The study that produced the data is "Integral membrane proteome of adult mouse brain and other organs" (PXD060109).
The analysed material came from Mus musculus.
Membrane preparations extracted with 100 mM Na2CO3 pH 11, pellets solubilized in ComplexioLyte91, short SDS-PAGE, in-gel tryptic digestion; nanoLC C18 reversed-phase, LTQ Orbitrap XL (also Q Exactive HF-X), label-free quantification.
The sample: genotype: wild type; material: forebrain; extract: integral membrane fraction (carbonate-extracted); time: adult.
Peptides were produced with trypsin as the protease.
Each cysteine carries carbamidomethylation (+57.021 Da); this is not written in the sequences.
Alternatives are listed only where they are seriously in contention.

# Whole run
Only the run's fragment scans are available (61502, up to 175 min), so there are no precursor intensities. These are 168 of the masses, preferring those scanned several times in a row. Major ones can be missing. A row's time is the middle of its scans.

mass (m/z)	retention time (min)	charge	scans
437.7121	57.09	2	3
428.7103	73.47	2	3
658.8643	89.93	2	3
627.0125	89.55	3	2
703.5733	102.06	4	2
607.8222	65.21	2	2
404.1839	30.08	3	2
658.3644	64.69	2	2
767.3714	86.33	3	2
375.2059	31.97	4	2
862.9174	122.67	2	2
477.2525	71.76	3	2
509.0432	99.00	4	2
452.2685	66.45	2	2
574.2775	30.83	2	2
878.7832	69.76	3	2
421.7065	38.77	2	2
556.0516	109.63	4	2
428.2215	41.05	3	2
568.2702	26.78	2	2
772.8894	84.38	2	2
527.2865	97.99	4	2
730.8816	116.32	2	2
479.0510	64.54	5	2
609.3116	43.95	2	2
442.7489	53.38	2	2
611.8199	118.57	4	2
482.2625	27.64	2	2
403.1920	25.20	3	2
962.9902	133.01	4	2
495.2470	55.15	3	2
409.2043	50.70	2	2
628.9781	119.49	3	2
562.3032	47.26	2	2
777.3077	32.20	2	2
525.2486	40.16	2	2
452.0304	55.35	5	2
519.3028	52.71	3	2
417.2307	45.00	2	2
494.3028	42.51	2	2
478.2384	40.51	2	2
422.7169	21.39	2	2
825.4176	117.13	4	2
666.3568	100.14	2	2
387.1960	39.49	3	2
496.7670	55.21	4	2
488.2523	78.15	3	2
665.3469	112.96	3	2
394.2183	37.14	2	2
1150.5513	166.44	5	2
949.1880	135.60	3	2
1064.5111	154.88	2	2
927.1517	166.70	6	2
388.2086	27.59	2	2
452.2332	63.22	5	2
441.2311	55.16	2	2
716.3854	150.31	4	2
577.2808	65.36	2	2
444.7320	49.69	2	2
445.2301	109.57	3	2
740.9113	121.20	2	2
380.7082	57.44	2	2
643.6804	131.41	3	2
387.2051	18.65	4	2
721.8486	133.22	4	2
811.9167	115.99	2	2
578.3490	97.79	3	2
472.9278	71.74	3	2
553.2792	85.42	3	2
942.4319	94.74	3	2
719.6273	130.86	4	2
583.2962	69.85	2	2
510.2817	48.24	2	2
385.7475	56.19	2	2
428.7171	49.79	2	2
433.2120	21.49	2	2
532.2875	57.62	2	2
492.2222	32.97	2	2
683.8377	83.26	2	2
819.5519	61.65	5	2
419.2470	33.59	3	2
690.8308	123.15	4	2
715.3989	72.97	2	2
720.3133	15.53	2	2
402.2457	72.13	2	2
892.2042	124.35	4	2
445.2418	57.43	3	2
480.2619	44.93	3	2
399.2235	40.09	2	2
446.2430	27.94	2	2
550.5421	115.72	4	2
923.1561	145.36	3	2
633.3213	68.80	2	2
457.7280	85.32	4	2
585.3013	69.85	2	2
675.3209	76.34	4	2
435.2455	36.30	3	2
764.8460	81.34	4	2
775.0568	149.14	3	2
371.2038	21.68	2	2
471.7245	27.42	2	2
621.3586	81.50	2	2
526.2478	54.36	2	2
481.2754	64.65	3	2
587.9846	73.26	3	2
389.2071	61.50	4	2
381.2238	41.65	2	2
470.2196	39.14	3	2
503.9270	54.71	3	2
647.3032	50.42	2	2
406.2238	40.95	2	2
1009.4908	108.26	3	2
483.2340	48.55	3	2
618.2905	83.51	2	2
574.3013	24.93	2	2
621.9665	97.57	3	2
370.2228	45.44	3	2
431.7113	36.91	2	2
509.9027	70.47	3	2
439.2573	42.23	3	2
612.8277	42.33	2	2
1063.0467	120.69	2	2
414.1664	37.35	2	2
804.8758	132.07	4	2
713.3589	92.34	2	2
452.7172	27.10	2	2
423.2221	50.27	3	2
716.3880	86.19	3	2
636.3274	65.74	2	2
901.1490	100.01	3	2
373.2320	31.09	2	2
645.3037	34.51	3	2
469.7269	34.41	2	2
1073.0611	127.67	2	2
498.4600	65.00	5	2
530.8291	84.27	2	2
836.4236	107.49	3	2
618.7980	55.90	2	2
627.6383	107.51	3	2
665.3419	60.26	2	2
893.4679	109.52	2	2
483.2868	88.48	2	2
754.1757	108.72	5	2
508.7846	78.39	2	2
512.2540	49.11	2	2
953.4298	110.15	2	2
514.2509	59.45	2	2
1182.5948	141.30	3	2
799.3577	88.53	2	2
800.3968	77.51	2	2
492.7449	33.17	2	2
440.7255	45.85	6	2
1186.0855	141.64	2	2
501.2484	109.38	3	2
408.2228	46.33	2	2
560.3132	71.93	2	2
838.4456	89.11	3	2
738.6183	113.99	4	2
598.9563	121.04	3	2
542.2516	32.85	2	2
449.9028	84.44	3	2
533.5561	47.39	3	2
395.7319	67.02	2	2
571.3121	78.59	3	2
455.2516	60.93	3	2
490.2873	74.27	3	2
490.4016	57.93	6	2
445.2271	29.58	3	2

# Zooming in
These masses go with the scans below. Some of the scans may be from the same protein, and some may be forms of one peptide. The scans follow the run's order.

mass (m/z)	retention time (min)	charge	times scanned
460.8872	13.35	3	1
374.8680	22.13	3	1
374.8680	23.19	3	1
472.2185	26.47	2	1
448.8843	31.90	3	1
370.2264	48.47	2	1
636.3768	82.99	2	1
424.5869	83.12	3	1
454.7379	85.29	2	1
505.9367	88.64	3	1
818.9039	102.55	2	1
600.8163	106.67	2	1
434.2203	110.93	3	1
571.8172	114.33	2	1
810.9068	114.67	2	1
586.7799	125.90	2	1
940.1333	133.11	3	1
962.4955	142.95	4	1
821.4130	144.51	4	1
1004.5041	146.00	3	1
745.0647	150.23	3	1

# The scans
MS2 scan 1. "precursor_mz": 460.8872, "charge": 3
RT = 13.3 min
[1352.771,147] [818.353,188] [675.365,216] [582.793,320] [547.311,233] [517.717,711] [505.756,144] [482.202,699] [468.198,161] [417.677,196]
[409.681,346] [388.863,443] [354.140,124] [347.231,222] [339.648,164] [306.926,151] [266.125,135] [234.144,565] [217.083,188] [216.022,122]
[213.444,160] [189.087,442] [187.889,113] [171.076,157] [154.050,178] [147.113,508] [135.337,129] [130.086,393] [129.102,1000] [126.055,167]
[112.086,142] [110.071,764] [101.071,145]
Annotation: 101.071 [Q immonium] | 110.071 [H immonium] | 129.102 [y1-H2O] | 130.086 [y1-NH3] | 147.113 [y1] | 189.087 [a2] | 217.083 [b2] | 234.144 [y2] | 266.125 [int(HQ)] | 347.231 [y3] | 354.140 [b3] | 388.863 [y10(3+)] | 417.677 [b7(2+)] | 482.202 [b4] | 505.756 [y9-NH3(2+)] | 517.717 [b9(2+)] | 547.311 [y5] | 582.793 [y10(2+)] | 675.365 [y6]
Proposed peptides:
1) SEHQSHQEAISK	high, 99%

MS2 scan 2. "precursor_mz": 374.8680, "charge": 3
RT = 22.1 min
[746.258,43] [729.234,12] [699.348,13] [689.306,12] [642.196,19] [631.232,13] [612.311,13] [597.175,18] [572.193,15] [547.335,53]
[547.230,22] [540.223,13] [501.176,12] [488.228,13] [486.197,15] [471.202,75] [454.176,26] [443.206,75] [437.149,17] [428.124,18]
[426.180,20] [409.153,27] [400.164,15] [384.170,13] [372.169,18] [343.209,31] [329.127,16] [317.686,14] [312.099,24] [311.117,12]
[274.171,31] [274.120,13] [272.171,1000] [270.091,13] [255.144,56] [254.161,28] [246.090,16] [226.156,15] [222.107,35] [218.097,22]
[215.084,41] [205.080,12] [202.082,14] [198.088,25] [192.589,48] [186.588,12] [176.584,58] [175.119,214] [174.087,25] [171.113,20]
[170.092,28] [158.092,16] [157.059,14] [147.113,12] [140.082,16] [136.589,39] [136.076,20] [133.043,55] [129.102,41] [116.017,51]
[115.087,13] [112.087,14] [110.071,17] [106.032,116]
Annotation: 112.087 [R-NH3 immonium] | 136.589 [y2(2+)] | 158.092 [y1-NH3] | 171.113 [a2] | 175.119 [y1] | 226.156 [int(PK)] | 254.161 [y2-H2O] | 255.144 [y2-NH3] | 272.171 [y2] | 343.209 [y3] | 612.311 [y6] | 699.348 [y7]
Proposed peptides:
1) TPPKSPGDAPR	low, 40%
2) TPPKSPGDPAR	very low, 35%
3) something unlisted	very low, 25%
The peaks leave doubt about the order of one residue pair.

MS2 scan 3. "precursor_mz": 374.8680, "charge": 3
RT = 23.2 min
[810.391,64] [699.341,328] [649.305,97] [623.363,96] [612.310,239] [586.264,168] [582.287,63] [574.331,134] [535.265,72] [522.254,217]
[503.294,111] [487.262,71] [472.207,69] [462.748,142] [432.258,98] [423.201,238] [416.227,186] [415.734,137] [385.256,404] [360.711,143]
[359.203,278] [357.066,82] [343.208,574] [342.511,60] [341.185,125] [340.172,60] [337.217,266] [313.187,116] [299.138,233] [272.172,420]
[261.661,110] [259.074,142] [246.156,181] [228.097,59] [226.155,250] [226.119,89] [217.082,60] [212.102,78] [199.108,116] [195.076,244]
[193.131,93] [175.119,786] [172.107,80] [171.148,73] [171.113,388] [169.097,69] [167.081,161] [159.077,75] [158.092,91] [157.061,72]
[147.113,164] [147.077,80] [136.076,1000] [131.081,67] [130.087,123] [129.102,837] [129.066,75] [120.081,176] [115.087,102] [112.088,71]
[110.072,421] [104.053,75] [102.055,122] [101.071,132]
Annotation: 112.088 [R-NH3 immonium] | 158.092 [y1-NH3] | 171.113 [a2] | 172.107 [y3(2+)] | 175.119 [y1] | 199.108 [b2] | 246.156 [y2] | 313.187 [int(PKS)] | 341.185 [y10(3+)] | 343.208 [y3] | 462.748 [y9(2+)] | 582.287 [int(PKSPGD)] | 612.310 [y6] | 699.341 [y7]
Proposed peptides:
1) TPPKSPGDPAR	high, 99%

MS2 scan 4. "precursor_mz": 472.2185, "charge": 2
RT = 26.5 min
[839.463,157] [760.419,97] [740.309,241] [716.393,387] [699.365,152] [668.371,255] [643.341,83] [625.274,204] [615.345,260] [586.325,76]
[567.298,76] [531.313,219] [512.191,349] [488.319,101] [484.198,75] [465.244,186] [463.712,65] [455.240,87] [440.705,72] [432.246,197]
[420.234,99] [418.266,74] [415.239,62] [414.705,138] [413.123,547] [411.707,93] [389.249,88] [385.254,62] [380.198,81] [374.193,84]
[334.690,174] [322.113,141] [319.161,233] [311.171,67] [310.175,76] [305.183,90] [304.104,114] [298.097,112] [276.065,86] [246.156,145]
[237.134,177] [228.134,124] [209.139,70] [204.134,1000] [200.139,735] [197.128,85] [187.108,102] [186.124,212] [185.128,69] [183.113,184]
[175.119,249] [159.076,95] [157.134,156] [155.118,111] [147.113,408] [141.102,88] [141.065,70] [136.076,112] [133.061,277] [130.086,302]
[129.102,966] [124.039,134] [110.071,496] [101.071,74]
Annotation: 110.071 [H immonium] | 129.102 [y1-H2O] | 130.086 [y1-NH3] | 147.113 [y1] | 186.124 [y2-H2O] | 187.108 [y2-NH3] | 204.134 [y2] | 209.139 [int(HV-CO)] | 237.134 [int(HV)] | 276.065 [b2] | 298.097 [int(CH)] | 319.161 [y3] | 334.690 [y6(2+)] | 413.123 [b3] | 414.705 [y7(2+)] | 432.246 [y4] | 465.244 [int(HVID)] | 484.198 [a4] | 512.191 [b4] | 531.313 [y5] | 625.274 [b5] | 668.371 [y6] | 740.309 [b6]
Proposed peptides:
1) DCHVIDGK	high, 99%

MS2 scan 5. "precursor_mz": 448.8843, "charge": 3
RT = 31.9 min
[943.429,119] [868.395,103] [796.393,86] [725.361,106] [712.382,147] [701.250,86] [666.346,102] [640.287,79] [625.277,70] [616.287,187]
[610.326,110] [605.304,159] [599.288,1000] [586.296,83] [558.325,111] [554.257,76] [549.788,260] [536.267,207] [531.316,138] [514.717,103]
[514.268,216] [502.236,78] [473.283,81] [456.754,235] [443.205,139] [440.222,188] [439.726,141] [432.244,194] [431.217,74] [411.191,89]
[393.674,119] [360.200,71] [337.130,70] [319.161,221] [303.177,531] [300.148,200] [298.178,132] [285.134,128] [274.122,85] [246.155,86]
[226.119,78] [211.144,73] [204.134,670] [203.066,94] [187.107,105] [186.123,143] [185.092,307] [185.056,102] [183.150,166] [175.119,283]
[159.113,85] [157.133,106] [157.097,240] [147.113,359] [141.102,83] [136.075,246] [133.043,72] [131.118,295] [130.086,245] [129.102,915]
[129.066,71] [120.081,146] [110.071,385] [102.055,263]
Compared with scan 4, this peptide measures about 401.21 Da heavier. Shared peaks include that scan's y1, y2, y3, y4 and y5.
Annotation: 110.071 [H immonium] | 129.102 [y1-H2O] | 130.086 [y1-NH3] | 133.043 [C(cam) immonium] | 147.113 [y1] | 186.123 [y2-H2O] | 187.107 [y2-NH3] | 204.134 [y2] | 274.122 [b2] | 319.161 [y3] | 411.191 [y10(3+)] | 432.244 [y4] | 443.205 [precursor-NH3(3+)] | 531.316 [y5] | 536.267 [y9(2+)] | 616.287 [y10(2+)] | 943.429 [y8]
Proposed peptides:
1) LCKDCHVIDGK	high, 99%

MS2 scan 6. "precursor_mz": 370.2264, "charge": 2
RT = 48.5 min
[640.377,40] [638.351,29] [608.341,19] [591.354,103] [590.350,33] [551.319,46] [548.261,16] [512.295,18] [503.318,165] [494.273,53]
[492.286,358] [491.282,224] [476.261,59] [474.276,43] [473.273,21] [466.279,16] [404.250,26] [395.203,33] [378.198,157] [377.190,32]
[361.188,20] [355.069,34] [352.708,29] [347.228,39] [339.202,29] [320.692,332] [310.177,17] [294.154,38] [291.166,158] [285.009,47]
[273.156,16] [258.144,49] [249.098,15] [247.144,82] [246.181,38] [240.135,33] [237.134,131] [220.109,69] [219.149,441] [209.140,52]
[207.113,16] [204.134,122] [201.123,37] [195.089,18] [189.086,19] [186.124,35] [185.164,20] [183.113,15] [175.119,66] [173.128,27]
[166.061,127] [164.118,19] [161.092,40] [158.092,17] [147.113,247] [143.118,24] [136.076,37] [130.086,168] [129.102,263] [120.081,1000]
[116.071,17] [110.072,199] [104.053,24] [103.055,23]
Annotation: 110.072 [H immonium] | 129.102 [y1-H2O] | 130.086 [y1-NH3] | 147.113 [y1] | 209.140 [a2] | 237.134 [b2] | 294.154 [b3] | 320.692 [y6(2+)] | 347.228 [y3] | 503.318 [y5] | 640.377 [y6]
Proposed peptides:
1) VHGVSLK	fairly high, 95%

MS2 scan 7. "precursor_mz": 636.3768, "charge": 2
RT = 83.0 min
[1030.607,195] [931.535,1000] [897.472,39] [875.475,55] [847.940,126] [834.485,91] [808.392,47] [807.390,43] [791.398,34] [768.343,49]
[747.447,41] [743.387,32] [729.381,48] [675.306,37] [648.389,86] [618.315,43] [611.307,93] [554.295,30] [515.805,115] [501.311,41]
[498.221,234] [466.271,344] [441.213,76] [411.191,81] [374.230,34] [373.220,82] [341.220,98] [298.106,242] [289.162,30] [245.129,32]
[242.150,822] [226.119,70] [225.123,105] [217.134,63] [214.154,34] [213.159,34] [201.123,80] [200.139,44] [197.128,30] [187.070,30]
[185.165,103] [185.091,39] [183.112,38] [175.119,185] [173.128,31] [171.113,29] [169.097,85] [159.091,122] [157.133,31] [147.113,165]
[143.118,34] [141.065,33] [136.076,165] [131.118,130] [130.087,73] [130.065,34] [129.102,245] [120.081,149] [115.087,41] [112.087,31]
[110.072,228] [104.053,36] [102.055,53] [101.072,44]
Annotation: 101.072 [Q immonium] | 112.087 [R-NH3 immonium] | 120.081 [F immonium] | 175.119 [y1] | 185.091 [int(PS)] | 197.128 [int(VP)] | 214.154 [a2] | 225.123 [b2-NH3] | 242.150 [b2] | 341.220 [b3] | 373.220 [y3] | 374.230 [y6(2+)] | 466.271 [y8(2+)] | 501.311 [y4] | 515.805 [y9(2+)] | 648.389 [y5] | 747.447 [y6] | 834.485 [y7] | 931.535 [y8] | 1030.607 [y9]
Proposed peptides:
1) LQVPSVFKPTR	high, 99%

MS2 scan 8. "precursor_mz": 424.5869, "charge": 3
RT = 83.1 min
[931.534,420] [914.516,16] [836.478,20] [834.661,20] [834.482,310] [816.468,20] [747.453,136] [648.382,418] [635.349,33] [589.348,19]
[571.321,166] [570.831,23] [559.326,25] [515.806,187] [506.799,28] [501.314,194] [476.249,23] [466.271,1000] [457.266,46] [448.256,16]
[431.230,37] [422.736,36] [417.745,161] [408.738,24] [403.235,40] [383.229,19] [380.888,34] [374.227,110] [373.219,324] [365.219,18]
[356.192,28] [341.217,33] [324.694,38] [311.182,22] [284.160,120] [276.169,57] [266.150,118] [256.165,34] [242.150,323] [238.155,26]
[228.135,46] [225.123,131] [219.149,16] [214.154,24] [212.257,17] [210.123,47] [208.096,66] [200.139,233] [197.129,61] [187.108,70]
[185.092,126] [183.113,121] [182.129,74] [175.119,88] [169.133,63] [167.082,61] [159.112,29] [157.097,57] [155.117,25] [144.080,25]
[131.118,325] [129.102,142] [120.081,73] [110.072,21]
Same neutral mass as scan 7, at another charge and at about the same time. The peaks in common include that scan's y4, y5, y6, y6(2+), y7, y8, y8(2+) and y9(2+).
Annotation: 120.081 [F immonium] | 157.097 [int(PS-CO)] | 159.112 [int(SV-CO)] | 167.082 [int(PS-H2O)] | 169.133 [int(VP-CO)] | 175.119 [y1] | 185.092 [int(PS)] | 187.108 [int(SV)] | 197.129 [int(VP)] | 200.139 [int(QV-CO)] | 214.154 [a2] | 225.123 [b2-NH3] | 228.135 [int(QV)] | 242.150 [b2] | 266.150 [int(VPS-H2O)] | 276.169 [y2] | 284.160 [int(VPS)] | 311.182 [y8(3+)] | 324.694 [y5(2+)] | 341.217 [b3] | 356.192 [y3-NH3] | 373.219 [y3] | 374.227 [y6(2+)] | 383.229 [int(VPSV)] | 408.738 [y7-H2O(2+)] | 417.745 [y7(2+)] | 431.230 [int(PSVF)] | 457.266 [y8-H2O(2+)] | 466.271 [y8(2+)] | 501.314 [y4] | 506.799 [y9-H2O(2+)] | 515.806 [y9(2+)] | 559.326 [int(PSVFK)] | 570.831 [y10-H2O(2+)] | 571.321 [y10-NH3(2+)] | 648.382 [y5] | 747.453 [y6] | 816.468 [y7-H2O] | 834.482 [y7] | 914.516 [y8-NH3] | 931.534 [y8]
Proposed peptides:
1) LQVPSVFKPTR	high, 99%

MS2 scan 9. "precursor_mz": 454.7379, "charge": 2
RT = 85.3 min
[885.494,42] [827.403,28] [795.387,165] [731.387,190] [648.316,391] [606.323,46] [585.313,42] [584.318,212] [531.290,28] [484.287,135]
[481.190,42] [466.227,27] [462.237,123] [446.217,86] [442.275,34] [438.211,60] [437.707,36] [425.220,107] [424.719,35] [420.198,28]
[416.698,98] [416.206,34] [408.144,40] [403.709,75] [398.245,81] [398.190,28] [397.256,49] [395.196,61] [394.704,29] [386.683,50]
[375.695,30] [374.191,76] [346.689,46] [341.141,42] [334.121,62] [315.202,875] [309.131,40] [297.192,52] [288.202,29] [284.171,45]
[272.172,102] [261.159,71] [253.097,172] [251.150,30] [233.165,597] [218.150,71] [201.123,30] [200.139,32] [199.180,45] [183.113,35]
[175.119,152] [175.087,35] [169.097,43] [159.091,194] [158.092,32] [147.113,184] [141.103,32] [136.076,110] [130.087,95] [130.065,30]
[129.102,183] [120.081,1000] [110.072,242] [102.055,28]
Annotation: 120.081 [F immonium] | 129.102 [y1-H2O] | 130.087 [y1-NH3] | 141.103 [int(PA-CO)] | 147.113 [y1] | 159.091 [W immonium] | 169.097 [int(PA)] | 200.139 [y2-H2O] | 201.123 [y2-NH3] | 218.150 [y2] | 233.165 [a2] | 261.159 [b2] | 297.192 [y3-H2O] | 315.202 [y3] | 334.121 [int(WM[Oxidation])] | 462.237 [y4] | 481.190 [int(FWM[Oxidation])] | 584.318 [y5-CH4SO] | 648.316 [y5] | 731.387 [y6-CH4SO] | 795.387 [y6]
Proposed peptides:
1) LFWM[Oxidation]PAK	high, 99%

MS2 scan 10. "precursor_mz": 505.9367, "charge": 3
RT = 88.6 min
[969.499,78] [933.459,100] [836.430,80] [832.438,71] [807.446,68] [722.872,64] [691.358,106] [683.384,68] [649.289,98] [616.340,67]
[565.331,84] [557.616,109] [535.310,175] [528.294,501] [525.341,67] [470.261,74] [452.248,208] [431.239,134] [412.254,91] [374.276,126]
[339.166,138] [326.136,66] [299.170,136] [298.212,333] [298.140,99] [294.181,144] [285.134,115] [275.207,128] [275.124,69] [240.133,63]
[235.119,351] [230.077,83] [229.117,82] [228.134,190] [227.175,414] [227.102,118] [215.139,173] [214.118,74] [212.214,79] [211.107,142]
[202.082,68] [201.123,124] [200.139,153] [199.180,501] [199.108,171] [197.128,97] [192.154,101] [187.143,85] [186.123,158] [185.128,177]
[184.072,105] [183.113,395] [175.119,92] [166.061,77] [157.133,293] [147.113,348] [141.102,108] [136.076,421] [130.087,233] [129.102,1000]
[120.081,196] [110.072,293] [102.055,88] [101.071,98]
Annotation: 101.071 [a1] | 102.055 [E immonium] | 110.072 [H immonium] | 120.081 [F immonium] | 129.102 [y1-H2O] | 130.087 [y1-NH3] | 136.076 [Y immonium] | 147.113 [y1] | 200.139 [a2] | 211.107 [b2-NH3] | 228.134 [b2] | 294.181 [y2] | 339.166 [b3-H2O] | 431.239 [y3] | 452.248 [b4-H2O] | 470.261 [b4] | 528.294 [y4] | 565.331 [b5-H2O] | 691.358 [y5] | 933.459 [y7]
Proposed peptides:
1) QVEILNQYPHFK	high, 99%
Apparently also in the isolation window: IIAINVNDPEAEKFHDIDDVKK (5+, m/z 505.47): 227.175 [b2] | 275.207 [y2] | 298.212 [b3] | 374.276 [y3] | 525.341 [b5] | 832.438 [y7] | 969.499 [y8]

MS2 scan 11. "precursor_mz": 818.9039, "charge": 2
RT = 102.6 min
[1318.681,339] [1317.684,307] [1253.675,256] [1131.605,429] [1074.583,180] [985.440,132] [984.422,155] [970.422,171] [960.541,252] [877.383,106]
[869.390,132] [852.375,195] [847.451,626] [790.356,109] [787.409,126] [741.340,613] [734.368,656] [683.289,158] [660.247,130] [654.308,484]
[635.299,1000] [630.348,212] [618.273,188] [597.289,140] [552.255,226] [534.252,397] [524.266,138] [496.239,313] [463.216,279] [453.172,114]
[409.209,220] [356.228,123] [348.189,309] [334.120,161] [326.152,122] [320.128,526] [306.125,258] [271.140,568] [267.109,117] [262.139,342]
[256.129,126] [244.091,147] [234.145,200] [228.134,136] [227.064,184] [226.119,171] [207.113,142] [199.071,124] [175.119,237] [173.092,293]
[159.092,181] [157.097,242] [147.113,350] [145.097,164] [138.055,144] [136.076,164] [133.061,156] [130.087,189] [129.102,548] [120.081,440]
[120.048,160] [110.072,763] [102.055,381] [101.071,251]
Annotation: 129.102 [y1-H2O] | 130.087 [y1-NH3] | 145.097 [a2] | 147.113 [y1] | 159.092 [W immonium] | 173.092 [b2] | 234.145 [y2] | 256.129 [b3-CH4SO] | 320.128 [b3] | 348.189 [y3] | 463.216 [y4] | 534.252 [y5] | 618.273 [y6-NH3] | 635.299 [y6] | 660.247 [b6-NH3] | 734.368 [y7] | 790.356 [b7] | 847.451 [y8] | 960.541 [y9] | 1074.583 [y10] | 1131.605 [y11] | 1317.684 [y12] | 1318.681 [y12 iso1]
Proposed peptides:
1) TAM[Oxidation]WGNLLVTADNSK	high, 99%

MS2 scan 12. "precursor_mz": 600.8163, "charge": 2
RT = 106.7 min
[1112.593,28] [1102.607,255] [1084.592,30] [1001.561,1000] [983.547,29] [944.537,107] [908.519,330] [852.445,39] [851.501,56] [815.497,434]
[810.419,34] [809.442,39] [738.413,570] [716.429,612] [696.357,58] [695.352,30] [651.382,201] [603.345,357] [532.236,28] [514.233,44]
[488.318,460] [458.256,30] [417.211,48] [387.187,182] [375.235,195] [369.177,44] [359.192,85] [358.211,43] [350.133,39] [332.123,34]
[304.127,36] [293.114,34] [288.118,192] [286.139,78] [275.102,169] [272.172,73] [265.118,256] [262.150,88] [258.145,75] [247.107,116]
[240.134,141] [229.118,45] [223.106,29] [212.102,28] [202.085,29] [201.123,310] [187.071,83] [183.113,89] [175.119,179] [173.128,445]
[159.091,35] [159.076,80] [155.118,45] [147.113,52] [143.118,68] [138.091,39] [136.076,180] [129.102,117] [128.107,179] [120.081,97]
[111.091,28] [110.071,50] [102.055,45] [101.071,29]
Annotation: 102.055 [a1] | 136.076 [Y immonium] | 175.119 [y1] | 265.118 [a2] | 275.102 [b2-H2O] | 293.114 [b2] | 332.123 [b3-H2O] | 350.133 [b3] | 358.211 [y3-NH3] | 375.235 [y3] | 488.318 [y4] | 532.236 [b5-H2O] | 651.382 [y5] | 738.413 [y6] | 851.501 [y7] | 908.519 [y8]
Proposed peptides:
1) EYGLSYLSLR	high, 99%
Apparently also in the isolation window: VTGEVLDILSR (2+, m/z 601.34): 201.123 [b2] | 258.145 [b3] | 262.150 [y2] | 387.187 [b4] | 603.345 [y5] | 716.429 [y6] | 815.497 [y7] | 944.537 [y8] | 1001.561 [y9] | 1102.607 [y10]

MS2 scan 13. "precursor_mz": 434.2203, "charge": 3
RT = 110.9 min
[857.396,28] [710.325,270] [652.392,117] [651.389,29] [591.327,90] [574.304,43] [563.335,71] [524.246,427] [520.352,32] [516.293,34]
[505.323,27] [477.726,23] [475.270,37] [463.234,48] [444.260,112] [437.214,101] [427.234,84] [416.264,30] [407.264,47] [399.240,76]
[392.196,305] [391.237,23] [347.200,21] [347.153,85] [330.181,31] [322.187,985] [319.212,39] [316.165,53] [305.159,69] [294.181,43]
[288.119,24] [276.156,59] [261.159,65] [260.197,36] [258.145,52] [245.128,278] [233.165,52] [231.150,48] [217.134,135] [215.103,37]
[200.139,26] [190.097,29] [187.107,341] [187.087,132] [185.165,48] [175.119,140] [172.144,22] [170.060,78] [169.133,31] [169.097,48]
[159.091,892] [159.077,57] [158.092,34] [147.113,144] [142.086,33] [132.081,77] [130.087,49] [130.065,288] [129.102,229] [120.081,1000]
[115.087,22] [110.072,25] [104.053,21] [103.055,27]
Annotation: 120.081 [F immonium] | 158.092 [y1-NH3] | 159.091 [W immonium] | 169.097 [int(AP)] | 172.144 [a2] | 175.119 [y1] | 200.139 [b2] | 217.134 [int(PF-CO)] | 245.128 [int(PF)] | 305.159 [y2-NH3] | 316.165 [int(APF)] | 322.187 [y2] | 347.153 [y5-NH3(2+)] | 392.196 [int(PFF)] | 416.264 [a4] | 427.234 [b4-NH3] | 437.214 [y3] | 444.260 [b4] | 463.234 [int(APFF)] | 524.246 [y4] | 563.335 [a5] | 574.304 [b5-NH3] | 591.327 [b5] | 710.325 [y5] | 857.396 [y6]
Proposed peptides:
1) KAPFFWSDFR	high, 99%

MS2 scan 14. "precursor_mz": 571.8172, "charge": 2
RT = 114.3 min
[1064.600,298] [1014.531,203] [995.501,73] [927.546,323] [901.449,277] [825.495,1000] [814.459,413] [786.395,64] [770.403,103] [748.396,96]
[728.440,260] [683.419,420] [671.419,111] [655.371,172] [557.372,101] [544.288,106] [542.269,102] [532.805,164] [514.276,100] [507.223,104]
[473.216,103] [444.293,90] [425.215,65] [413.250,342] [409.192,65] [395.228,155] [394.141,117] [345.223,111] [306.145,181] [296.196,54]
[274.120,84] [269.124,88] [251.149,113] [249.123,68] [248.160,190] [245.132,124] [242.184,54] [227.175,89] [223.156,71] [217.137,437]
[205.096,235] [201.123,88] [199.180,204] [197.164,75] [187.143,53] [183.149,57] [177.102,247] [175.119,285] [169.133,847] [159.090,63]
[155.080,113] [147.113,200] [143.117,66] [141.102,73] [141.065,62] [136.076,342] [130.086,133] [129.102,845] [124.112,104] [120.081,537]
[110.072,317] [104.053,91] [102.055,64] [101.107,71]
Annotation: 101.107 [a1] | 104.053 [M immonium] | 120.081 [F immonium] | 129.102 [y1-H2O] | 130.086 [y1-NH3] | 147.113 [y1] | 242.184 [b2] | 248.160 [y2] | 395.228 [y3] | 655.371 [y5] | 748.396 [b6] | 770.403 [y6] | 901.449 [y7] | 1014.531 [y8]
Proposed peptides:
1) KLMDFLFTK	high, 99%

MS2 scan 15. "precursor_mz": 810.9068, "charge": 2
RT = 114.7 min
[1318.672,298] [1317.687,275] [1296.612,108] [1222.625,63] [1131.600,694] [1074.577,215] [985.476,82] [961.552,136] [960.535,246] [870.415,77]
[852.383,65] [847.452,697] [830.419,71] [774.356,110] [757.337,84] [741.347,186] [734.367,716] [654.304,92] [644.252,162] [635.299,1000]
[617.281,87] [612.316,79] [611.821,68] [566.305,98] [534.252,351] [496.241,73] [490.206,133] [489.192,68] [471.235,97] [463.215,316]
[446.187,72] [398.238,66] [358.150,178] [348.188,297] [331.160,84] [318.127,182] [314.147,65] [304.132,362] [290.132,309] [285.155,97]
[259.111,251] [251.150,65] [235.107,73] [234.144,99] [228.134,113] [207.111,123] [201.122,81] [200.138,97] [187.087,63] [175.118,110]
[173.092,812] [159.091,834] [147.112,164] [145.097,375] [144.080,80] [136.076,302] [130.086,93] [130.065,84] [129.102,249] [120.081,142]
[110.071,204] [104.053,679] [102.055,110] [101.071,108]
Relative to scan 11, the neutral mass is about 15.99 Da lighter. Recurring here: scan 11's y5, y6, y7, y8, y9, y10, y11 and y12. Moved by the same mass: scan 11's b3 to 304.132, b7 to 774.356.
Annotation: 104.053 [M immonium] | 129.102 [y1-H2O] | 130.086 [y1-NH3] | 145.097 [a2] | 147.112 [y1] | 159.091 [W immonium] | 173.092 [b2] | 200.138 [int(NL-CO)] | 201.122 [int(VT)] | 228.134 [int(NL)] | 234.144 [y2] | 285.155 [int(GNL)] | 290.132 [int(MW-CO)] | 304.132 [b3] | 318.127 [int(MW)] | 331.160 [y3-NH3] | 348.188 [y3] | 358.150 [int(WGN)] | 398.238 [int(GNLL)] | 446.187 [y4-NH3] | 463.215 [y4] | 471.235 [int(WGNL)] | 489.192 [int(MWGN)] | 490.206 [b4] | 534.252 [y5] | 566.305 [y11(2+)] | 635.299 [y6] | 644.252 [b6-NH3] | 734.367 [y7] | 757.337 [b7-NH3] | 774.356 [b7] | 830.419 [y8-NH3] | 847.452 [y8] | 870.415 [b8-NH3] | 960.535 [y9] | 1074.577 [y10] | 1131.600 [y11] | 1317.687 [y12]
Proposed peptides:
1) TAMWGNLLVTADNSK	high, 99%

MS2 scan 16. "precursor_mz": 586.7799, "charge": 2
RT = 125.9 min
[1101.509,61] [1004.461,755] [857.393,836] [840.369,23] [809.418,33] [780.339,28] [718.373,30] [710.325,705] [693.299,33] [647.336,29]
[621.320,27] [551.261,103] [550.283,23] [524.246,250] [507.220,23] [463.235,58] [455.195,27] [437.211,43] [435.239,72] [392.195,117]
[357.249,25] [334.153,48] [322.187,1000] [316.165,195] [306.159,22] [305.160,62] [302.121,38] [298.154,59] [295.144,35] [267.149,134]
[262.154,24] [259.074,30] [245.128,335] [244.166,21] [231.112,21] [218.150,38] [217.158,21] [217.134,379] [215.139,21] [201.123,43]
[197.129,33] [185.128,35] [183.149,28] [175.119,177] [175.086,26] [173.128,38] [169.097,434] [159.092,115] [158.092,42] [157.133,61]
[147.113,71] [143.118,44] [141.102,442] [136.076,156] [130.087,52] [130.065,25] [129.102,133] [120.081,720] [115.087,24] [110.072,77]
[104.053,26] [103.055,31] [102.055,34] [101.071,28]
Relative to scan 13, the neutral mass is about 128.09 Da lighter. Recurring here: that scan's y1, y2, y3, y4, y5 and y6. Shifted by that mass: scan 13's b4 to 316.165 (b3 here), b5 to 463.235 (b4 here).
Annotation: 120.081 [F immonium] | 141.102 [a2] | 158.092 [y1-NH3] | 159.092 [W immonium] | 169.097 [b2] | 175.119 [y1] | 217.134 [int(PF-CO)] | 245.128 [int(PF)] | 267.149 [int(FF-CO)] | 295.144 [int(FF)] | 298.154 [b3-H2O] | 305.160 [y2-NH3] | 306.159 [int(FW-CO)] | 316.165 [b3] | 322.187 [y2] | 334.153 [int(FW)] | 392.195 [int(PFF)] | 435.239 [a4] | 437.211 [y3] | 463.235 [b4] | 507.220 [y4-NH3] | 524.246 [y4] | 551.261 [y8(2+)] | 693.299 [y5-NH3] | 710.325 [y5] | 780.339 [int(PFFWSD)] | 840.369 [y6-NH3] | 857.393 [y6] | 1004.461 [y7] | 1101.509 [y8]
Proposed peptides:
1) APFFWSDFR	high, 99%

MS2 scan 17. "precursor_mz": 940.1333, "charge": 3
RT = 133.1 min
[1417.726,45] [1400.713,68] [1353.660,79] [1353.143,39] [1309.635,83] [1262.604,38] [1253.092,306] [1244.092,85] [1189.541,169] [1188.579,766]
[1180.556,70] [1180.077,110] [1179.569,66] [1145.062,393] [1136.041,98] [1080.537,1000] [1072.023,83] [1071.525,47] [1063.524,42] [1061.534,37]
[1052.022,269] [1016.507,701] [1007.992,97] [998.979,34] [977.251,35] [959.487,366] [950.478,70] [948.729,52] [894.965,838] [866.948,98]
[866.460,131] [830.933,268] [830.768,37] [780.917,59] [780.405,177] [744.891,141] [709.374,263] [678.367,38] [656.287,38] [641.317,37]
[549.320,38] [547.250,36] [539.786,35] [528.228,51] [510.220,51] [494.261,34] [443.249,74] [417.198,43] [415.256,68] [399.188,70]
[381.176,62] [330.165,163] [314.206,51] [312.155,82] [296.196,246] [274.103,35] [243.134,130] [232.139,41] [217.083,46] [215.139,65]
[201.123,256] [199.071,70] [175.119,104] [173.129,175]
Annotation: 173.129 [a2] | 175.119 [y1] | 199.071 [int(ES-H2O)] | 201.123 [b2] | 215.139 [int(LE-CO)] | 217.083 [int(ES)] | 243.134 [int(LE)] | 274.103 [int(SEG)] | 296.196 [b3-H2O] | 312.155 [int(SLE-H2O)] | 314.206 [b3] | 330.165 [int(SLE)] | 415.256 [a4] | 417.198 [int(SLES)] | 443.249 [b4] | 539.786 [y9(2+)] | 549.320 [y4] | 641.317 [b6-H2O] | 678.367 [y5] | 709.374 [y12(2+)] | 744.891 [y13(2+)] | 780.405 [y14(2+)] | 830.933 [y15(2+)] | 866.460 [y16(2+)] | 894.965 [y17(2+)] | 950.478 [y18-H2O(2+)] | 959.487 [y18(2+)] | 1007.992 [y19-NH3(2+)] | 1016.507 [y19(2+)] | 1052.022 [y20(2+)] | 1061.534 [y9-NH3] | 1071.525 [y21-H2O(2+)] | 1072.023 [y21-NH3(2+)] | 1080.537 [y21(2+)] | 1136.041 [y22-H2O(2+)] | 1145.062 [y22(2+)] | 1179.569 [y23-H2O(2+)] | 1180.077 [y23-H2O(2+) iso1] | 1188.579 [y23(2+)] | 1244.092 [y24-H2O(2+)] | 1253.092 [y24(2+)] | 1309.635 [y25(2+)] | 1353.143 [y26(2+)] | 1400.713 [y12-NH3] | 1417.726 [y12]
Proposed peptides:
1) LSLESEGANEGATAAPELSALEEAFRR	high, 99%

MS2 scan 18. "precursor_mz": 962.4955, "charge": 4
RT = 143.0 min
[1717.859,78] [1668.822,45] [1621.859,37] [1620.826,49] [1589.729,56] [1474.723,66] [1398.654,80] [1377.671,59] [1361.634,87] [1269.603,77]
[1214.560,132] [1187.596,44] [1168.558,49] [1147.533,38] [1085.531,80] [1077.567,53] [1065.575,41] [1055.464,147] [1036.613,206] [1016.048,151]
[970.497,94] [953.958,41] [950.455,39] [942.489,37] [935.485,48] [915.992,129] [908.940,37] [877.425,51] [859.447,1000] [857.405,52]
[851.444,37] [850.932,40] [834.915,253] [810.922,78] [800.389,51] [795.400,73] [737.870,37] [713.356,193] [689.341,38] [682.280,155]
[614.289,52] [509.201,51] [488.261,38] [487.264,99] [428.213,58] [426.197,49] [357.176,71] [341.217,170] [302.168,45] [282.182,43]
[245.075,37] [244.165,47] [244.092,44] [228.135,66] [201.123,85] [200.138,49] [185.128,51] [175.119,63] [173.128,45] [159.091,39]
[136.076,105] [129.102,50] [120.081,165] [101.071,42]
Annotation: 101.071 [Q immonium] | 120.081 [F immonium] | 129.102 [y1-H2O] | 159.091 [W immonium] | 173.128 [int(VT-CO)] | 200.138 [int(QV-CO)] | 201.123 [int(VT)] | 228.135 [int(QV)] | 244.092 [int(DQ)] | 244.165 [y2] | 245.075 [int(DE)] | 341.217 [y3] | 357.176 [b6(2+)] | 614.289 [b5] | 682.280 [int(PPGEWD)] | 713.356 [b6] | 737.870 [b13(2+)] | 800.389 [b7] | 810.922 [y14(2+)] | 850.932 [y15-NH3(2+)] | 857.405 [b8] | 859.447 [y15(2+)] | 908.940 [b16(2+)] | 915.992 [y16(2+)] | 950.455 [b17-H2O(2+)] | 970.497 [b9] | 1016.048 [y18(2+)] | 1036.613 [y9] | 1065.575 [y19(2+)] | 1085.531 [b10] | 1214.560 [b11] | 1361.634 [b12] | 1474.723 [b13] | 1589.729 [b14] | 1620.826 [y14]
Proposed peptides:
1) DRNDLVSGIDEFLDQVTVLPPGEWDPSIRIEPPK	high, 99%

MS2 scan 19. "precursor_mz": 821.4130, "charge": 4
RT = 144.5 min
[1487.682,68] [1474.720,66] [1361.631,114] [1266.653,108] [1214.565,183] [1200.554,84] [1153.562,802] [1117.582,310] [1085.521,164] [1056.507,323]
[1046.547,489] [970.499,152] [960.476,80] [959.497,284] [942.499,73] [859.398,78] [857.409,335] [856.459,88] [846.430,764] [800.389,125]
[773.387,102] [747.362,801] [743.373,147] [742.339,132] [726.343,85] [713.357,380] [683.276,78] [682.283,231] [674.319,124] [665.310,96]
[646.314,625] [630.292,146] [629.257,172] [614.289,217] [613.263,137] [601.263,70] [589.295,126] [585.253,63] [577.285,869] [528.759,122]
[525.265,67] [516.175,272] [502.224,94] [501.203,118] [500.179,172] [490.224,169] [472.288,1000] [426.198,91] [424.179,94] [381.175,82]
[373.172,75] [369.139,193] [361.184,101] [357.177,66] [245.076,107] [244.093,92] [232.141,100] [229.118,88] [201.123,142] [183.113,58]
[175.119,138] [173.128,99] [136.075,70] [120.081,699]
Against scan 18, the neutral mass is about 564.33 Da lighter. Shared peaks include that scan's b6, b7, b8, b9, b10, b11, b12 and b13. Moved by the same mass, divided by the ion's charge: scan 18's y9 to 472.288 (y4 here), y14 to 1056.507 (y9 here), y14(2+) to 528.759 (y9(2+) here), y15(2+) to 577.285 (y10(2+) here).
Annotation: 120.081 [F immonium] | 173.128 [int(VT-CO)] | 175.119 [y1] | 183.113 [int(VT-H2O)] | 201.123 [int(VT)] | 229.118 [int(DL)] | 244.093 [int(DQ)] | 245.076 [int(DE)] | 357.177 [int(LDQ)] | 373.172 [int(SGID)] | 381.175 [int(PPGE)] | 472.288 [y4] | 501.203 [b4] | 528.759 [y9(2+)] | 577.285 [y10(2+)] | 614.289 [b5] | 682.283 [int(PPGEWD)] | 713.357 [b6] | 773.387 [y6] | 800.389 [b7] | 857.409 [b8] | 859.398 [b15(2+)] | 942.499 [a9] | 970.499 [b9] | 1056.507 [y9] | 1085.521 [b10] | 1153.562 [y10] | 1214.565 [b11] | 1266.653 [y11] | 1361.631 [b12] | 1474.720 [b13]
Proposed peptides:
1) DRNDLVSGIDEFLDQVTVLPPGEWDPSIR	high, 99%
Apparently also in the isolation window: QAADMILLDDNFASIVTGVEEGR (3+, m/z 822.07): 232.141 [y2] | 361.184 [y3] | 490.224 [y4] | 589.295 [y5] | 630.292 [b6] | 646.314 [y6] | 743.373 [b7] | 747.362 [y7] | 846.430 [y8] | 856.459 [b8] | 1046.547 [y10] | 1117.582 [y11] | 1200.554 [b11]

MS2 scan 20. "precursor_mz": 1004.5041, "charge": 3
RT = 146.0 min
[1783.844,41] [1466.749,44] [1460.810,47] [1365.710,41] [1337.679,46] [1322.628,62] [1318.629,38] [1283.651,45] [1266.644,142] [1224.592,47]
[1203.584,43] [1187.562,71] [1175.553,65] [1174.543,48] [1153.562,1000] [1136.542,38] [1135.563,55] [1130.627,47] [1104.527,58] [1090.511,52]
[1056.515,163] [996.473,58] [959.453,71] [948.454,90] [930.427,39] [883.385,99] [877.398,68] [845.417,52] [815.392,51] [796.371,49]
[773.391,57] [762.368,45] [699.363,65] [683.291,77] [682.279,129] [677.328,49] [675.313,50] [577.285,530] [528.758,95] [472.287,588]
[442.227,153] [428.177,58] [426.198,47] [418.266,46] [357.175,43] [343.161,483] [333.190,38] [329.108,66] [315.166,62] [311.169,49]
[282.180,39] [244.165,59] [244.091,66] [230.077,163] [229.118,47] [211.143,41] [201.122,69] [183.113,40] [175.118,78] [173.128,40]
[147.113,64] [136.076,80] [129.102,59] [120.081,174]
Compared with scan 19, the neutral mass is about 271.13 Da lighter. Recurring here: that scan's y1, y4, y6, y9, y9(2+), y10, y10(2+) and y11. Shifted by that mass: that scan's b4 to 230.077 (b2 here), b5 to 343.161 (b3 here), b6 to 442.227 (b4 here), b9 to 699.363 (b7 here), b12 to 1090.511 (b10 here).
Annotation: 120.081 [F immonium] | 173.128 [int(VT-CO)] | 175.118 [y1] | 183.113 [int(VT-H2O)] | 201.122 [int(VT)] | 211.143 [int(LP)] | 229.118 [int(DL)] | 230.077 [b2] | 244.091 [int(DQ)] | 315.166 [a3] | 343.161 [b3] | 357.175 [int(LDQ)] | 442.227 [b4] | 472.287 [y4] | 528.758 [y9(2+)] | 577.285 [y10(2+)] | 682.279 [int(PPGEWD)] | 699.363 [b7] | 773.391 [y6] | 796.371 [b8-H2O] | 959.453 [y8] | 1056.515 [y9] | 1090.511 [b10] | 1135.563 [y10-H2O] | 1136.542 [y10-NH3] | 1153.562 [y10] | 1203.584 [b11] | 1266.644 [y11] | 1318.629 [b12] | 1365.710 [y12] | 1466.749 [y13]
Proposed peptides:
1) NDLVSGIDEFLDQVTVLPPGEWDPSIR	high, 99%

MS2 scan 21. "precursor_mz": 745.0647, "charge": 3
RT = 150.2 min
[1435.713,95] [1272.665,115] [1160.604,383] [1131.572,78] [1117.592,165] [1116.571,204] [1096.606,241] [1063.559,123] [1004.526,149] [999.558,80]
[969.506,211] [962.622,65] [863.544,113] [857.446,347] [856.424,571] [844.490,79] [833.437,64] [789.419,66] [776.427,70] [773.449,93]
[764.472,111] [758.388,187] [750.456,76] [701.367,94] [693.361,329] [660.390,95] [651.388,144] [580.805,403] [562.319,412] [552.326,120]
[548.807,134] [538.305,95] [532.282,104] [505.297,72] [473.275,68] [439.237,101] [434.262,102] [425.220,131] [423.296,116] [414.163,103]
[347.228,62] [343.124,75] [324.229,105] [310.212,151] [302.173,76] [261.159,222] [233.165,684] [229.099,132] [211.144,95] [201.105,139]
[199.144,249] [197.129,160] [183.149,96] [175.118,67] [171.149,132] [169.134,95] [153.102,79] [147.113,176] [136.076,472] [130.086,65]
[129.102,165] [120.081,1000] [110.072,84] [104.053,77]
Annotation: 104.053 [M immonium] | 120.081 [F immonium] | 129.102 [y1-H2O] | 130.086 [y1-NH3] | 136.076 [Y immonium] | 147.113 [y1] | 169.134 [int(PV-CO)] | 183.149 [int(IP-CO)] | 197.129 [int(PV)] | 201.105 [int(PM-CO)] | 211.144 [int(IP)] | 229.099 [int(PM)] | 233.165 [a2] | 261.159 [b2] | 310.212 [int(PVL)] | 347.228 [y3] | 425.220 [int(PMPV)] | 434.262 [y4] | 439.237 [int(IPMP)] | 473.275 [int(PVLY)] | 505.297 [y5] | 538.305 [int(PMPVL)] | 562.319 [y6] | 693.361 [y7] | 701.367 [int(PMPVLY)] | 856.424 [y8] | 969.506 [y9] | 1116.571 [y10] | 1272.665 [y12] | 1435.713 [y13]
Proposed peptides:
1) FIPMPVLYGVFLYMGASSLK	high, 99%

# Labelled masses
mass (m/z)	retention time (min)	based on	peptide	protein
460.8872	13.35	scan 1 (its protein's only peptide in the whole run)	SEHQSHQEAISK	Jakmip2 (rests on one peptide)
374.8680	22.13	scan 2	TPPKSPGDAPR (only a guess)	-
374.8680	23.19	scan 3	TPPKSPGDPAR	Tppp
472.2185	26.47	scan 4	DCHVIDGK	Tppp
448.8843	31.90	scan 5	LCKDCHVIDGK	Tppp
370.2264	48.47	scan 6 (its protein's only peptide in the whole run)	VHGVSLK	Kcnab1 (rests on one peptide)
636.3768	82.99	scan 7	LQVPSVFKPTR	Slc4a10
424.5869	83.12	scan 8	LQVPSVFKPTR	Slc4a10
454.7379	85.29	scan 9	LFWM[Oxidation]PAK	Slc4a10
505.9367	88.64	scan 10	QVEILNQYPHFK	Ephx1
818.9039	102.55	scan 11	TAM[Oxidation]WGNLLVTADNSK	Slc4a10
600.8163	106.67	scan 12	EYGLSYLSLR	Slc4a10
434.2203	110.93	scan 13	KAPFFWSDFR	Slc4a10
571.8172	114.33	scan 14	KLMDFLFTK	Slc4a10
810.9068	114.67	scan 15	TAMWGNLLVTADNSK	Slc4a10
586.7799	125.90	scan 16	APFFWSDFR	Slc4a10
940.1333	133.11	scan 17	LSLESEGANEGATAAPELSALEEAFRR	Tppp
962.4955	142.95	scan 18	DRNDLVSGIDEFLDQVTVLPPGEWDPSIRIEPPK	Slc4a10
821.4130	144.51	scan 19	DRNDLVSGIDEFLDQVTVLPPGEWDPSIR	Slc4a10
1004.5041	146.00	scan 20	NDLVSGIDEFLDQVTVLPPGEWDPSIR	Slc4a10
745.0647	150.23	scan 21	FIPMPVLYGVFLYMGASSLK	Slc4a10

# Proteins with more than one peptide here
- Scans 3, 4, 5 and 17: 4 peptides of Tubulin polymerization-promoting protein (Tppp, Q7TQD2). These scans cover residues 15-25, 30-56 and 78-88 of its 218 residues.
- Scans 7, 8, 9, 11, 12, 13, 14, 15, 16, 18, 19, 20 and 21: 11 peptides of Sodium-driven chloride bicarbonate exchanger (Slc4a10, Q5DTL9). These scans cover residues 409-442, 493-502, 585-594, 786-796, 932-951, 961-967, 1021-1029 and 1091-1105 of its 1118 residues.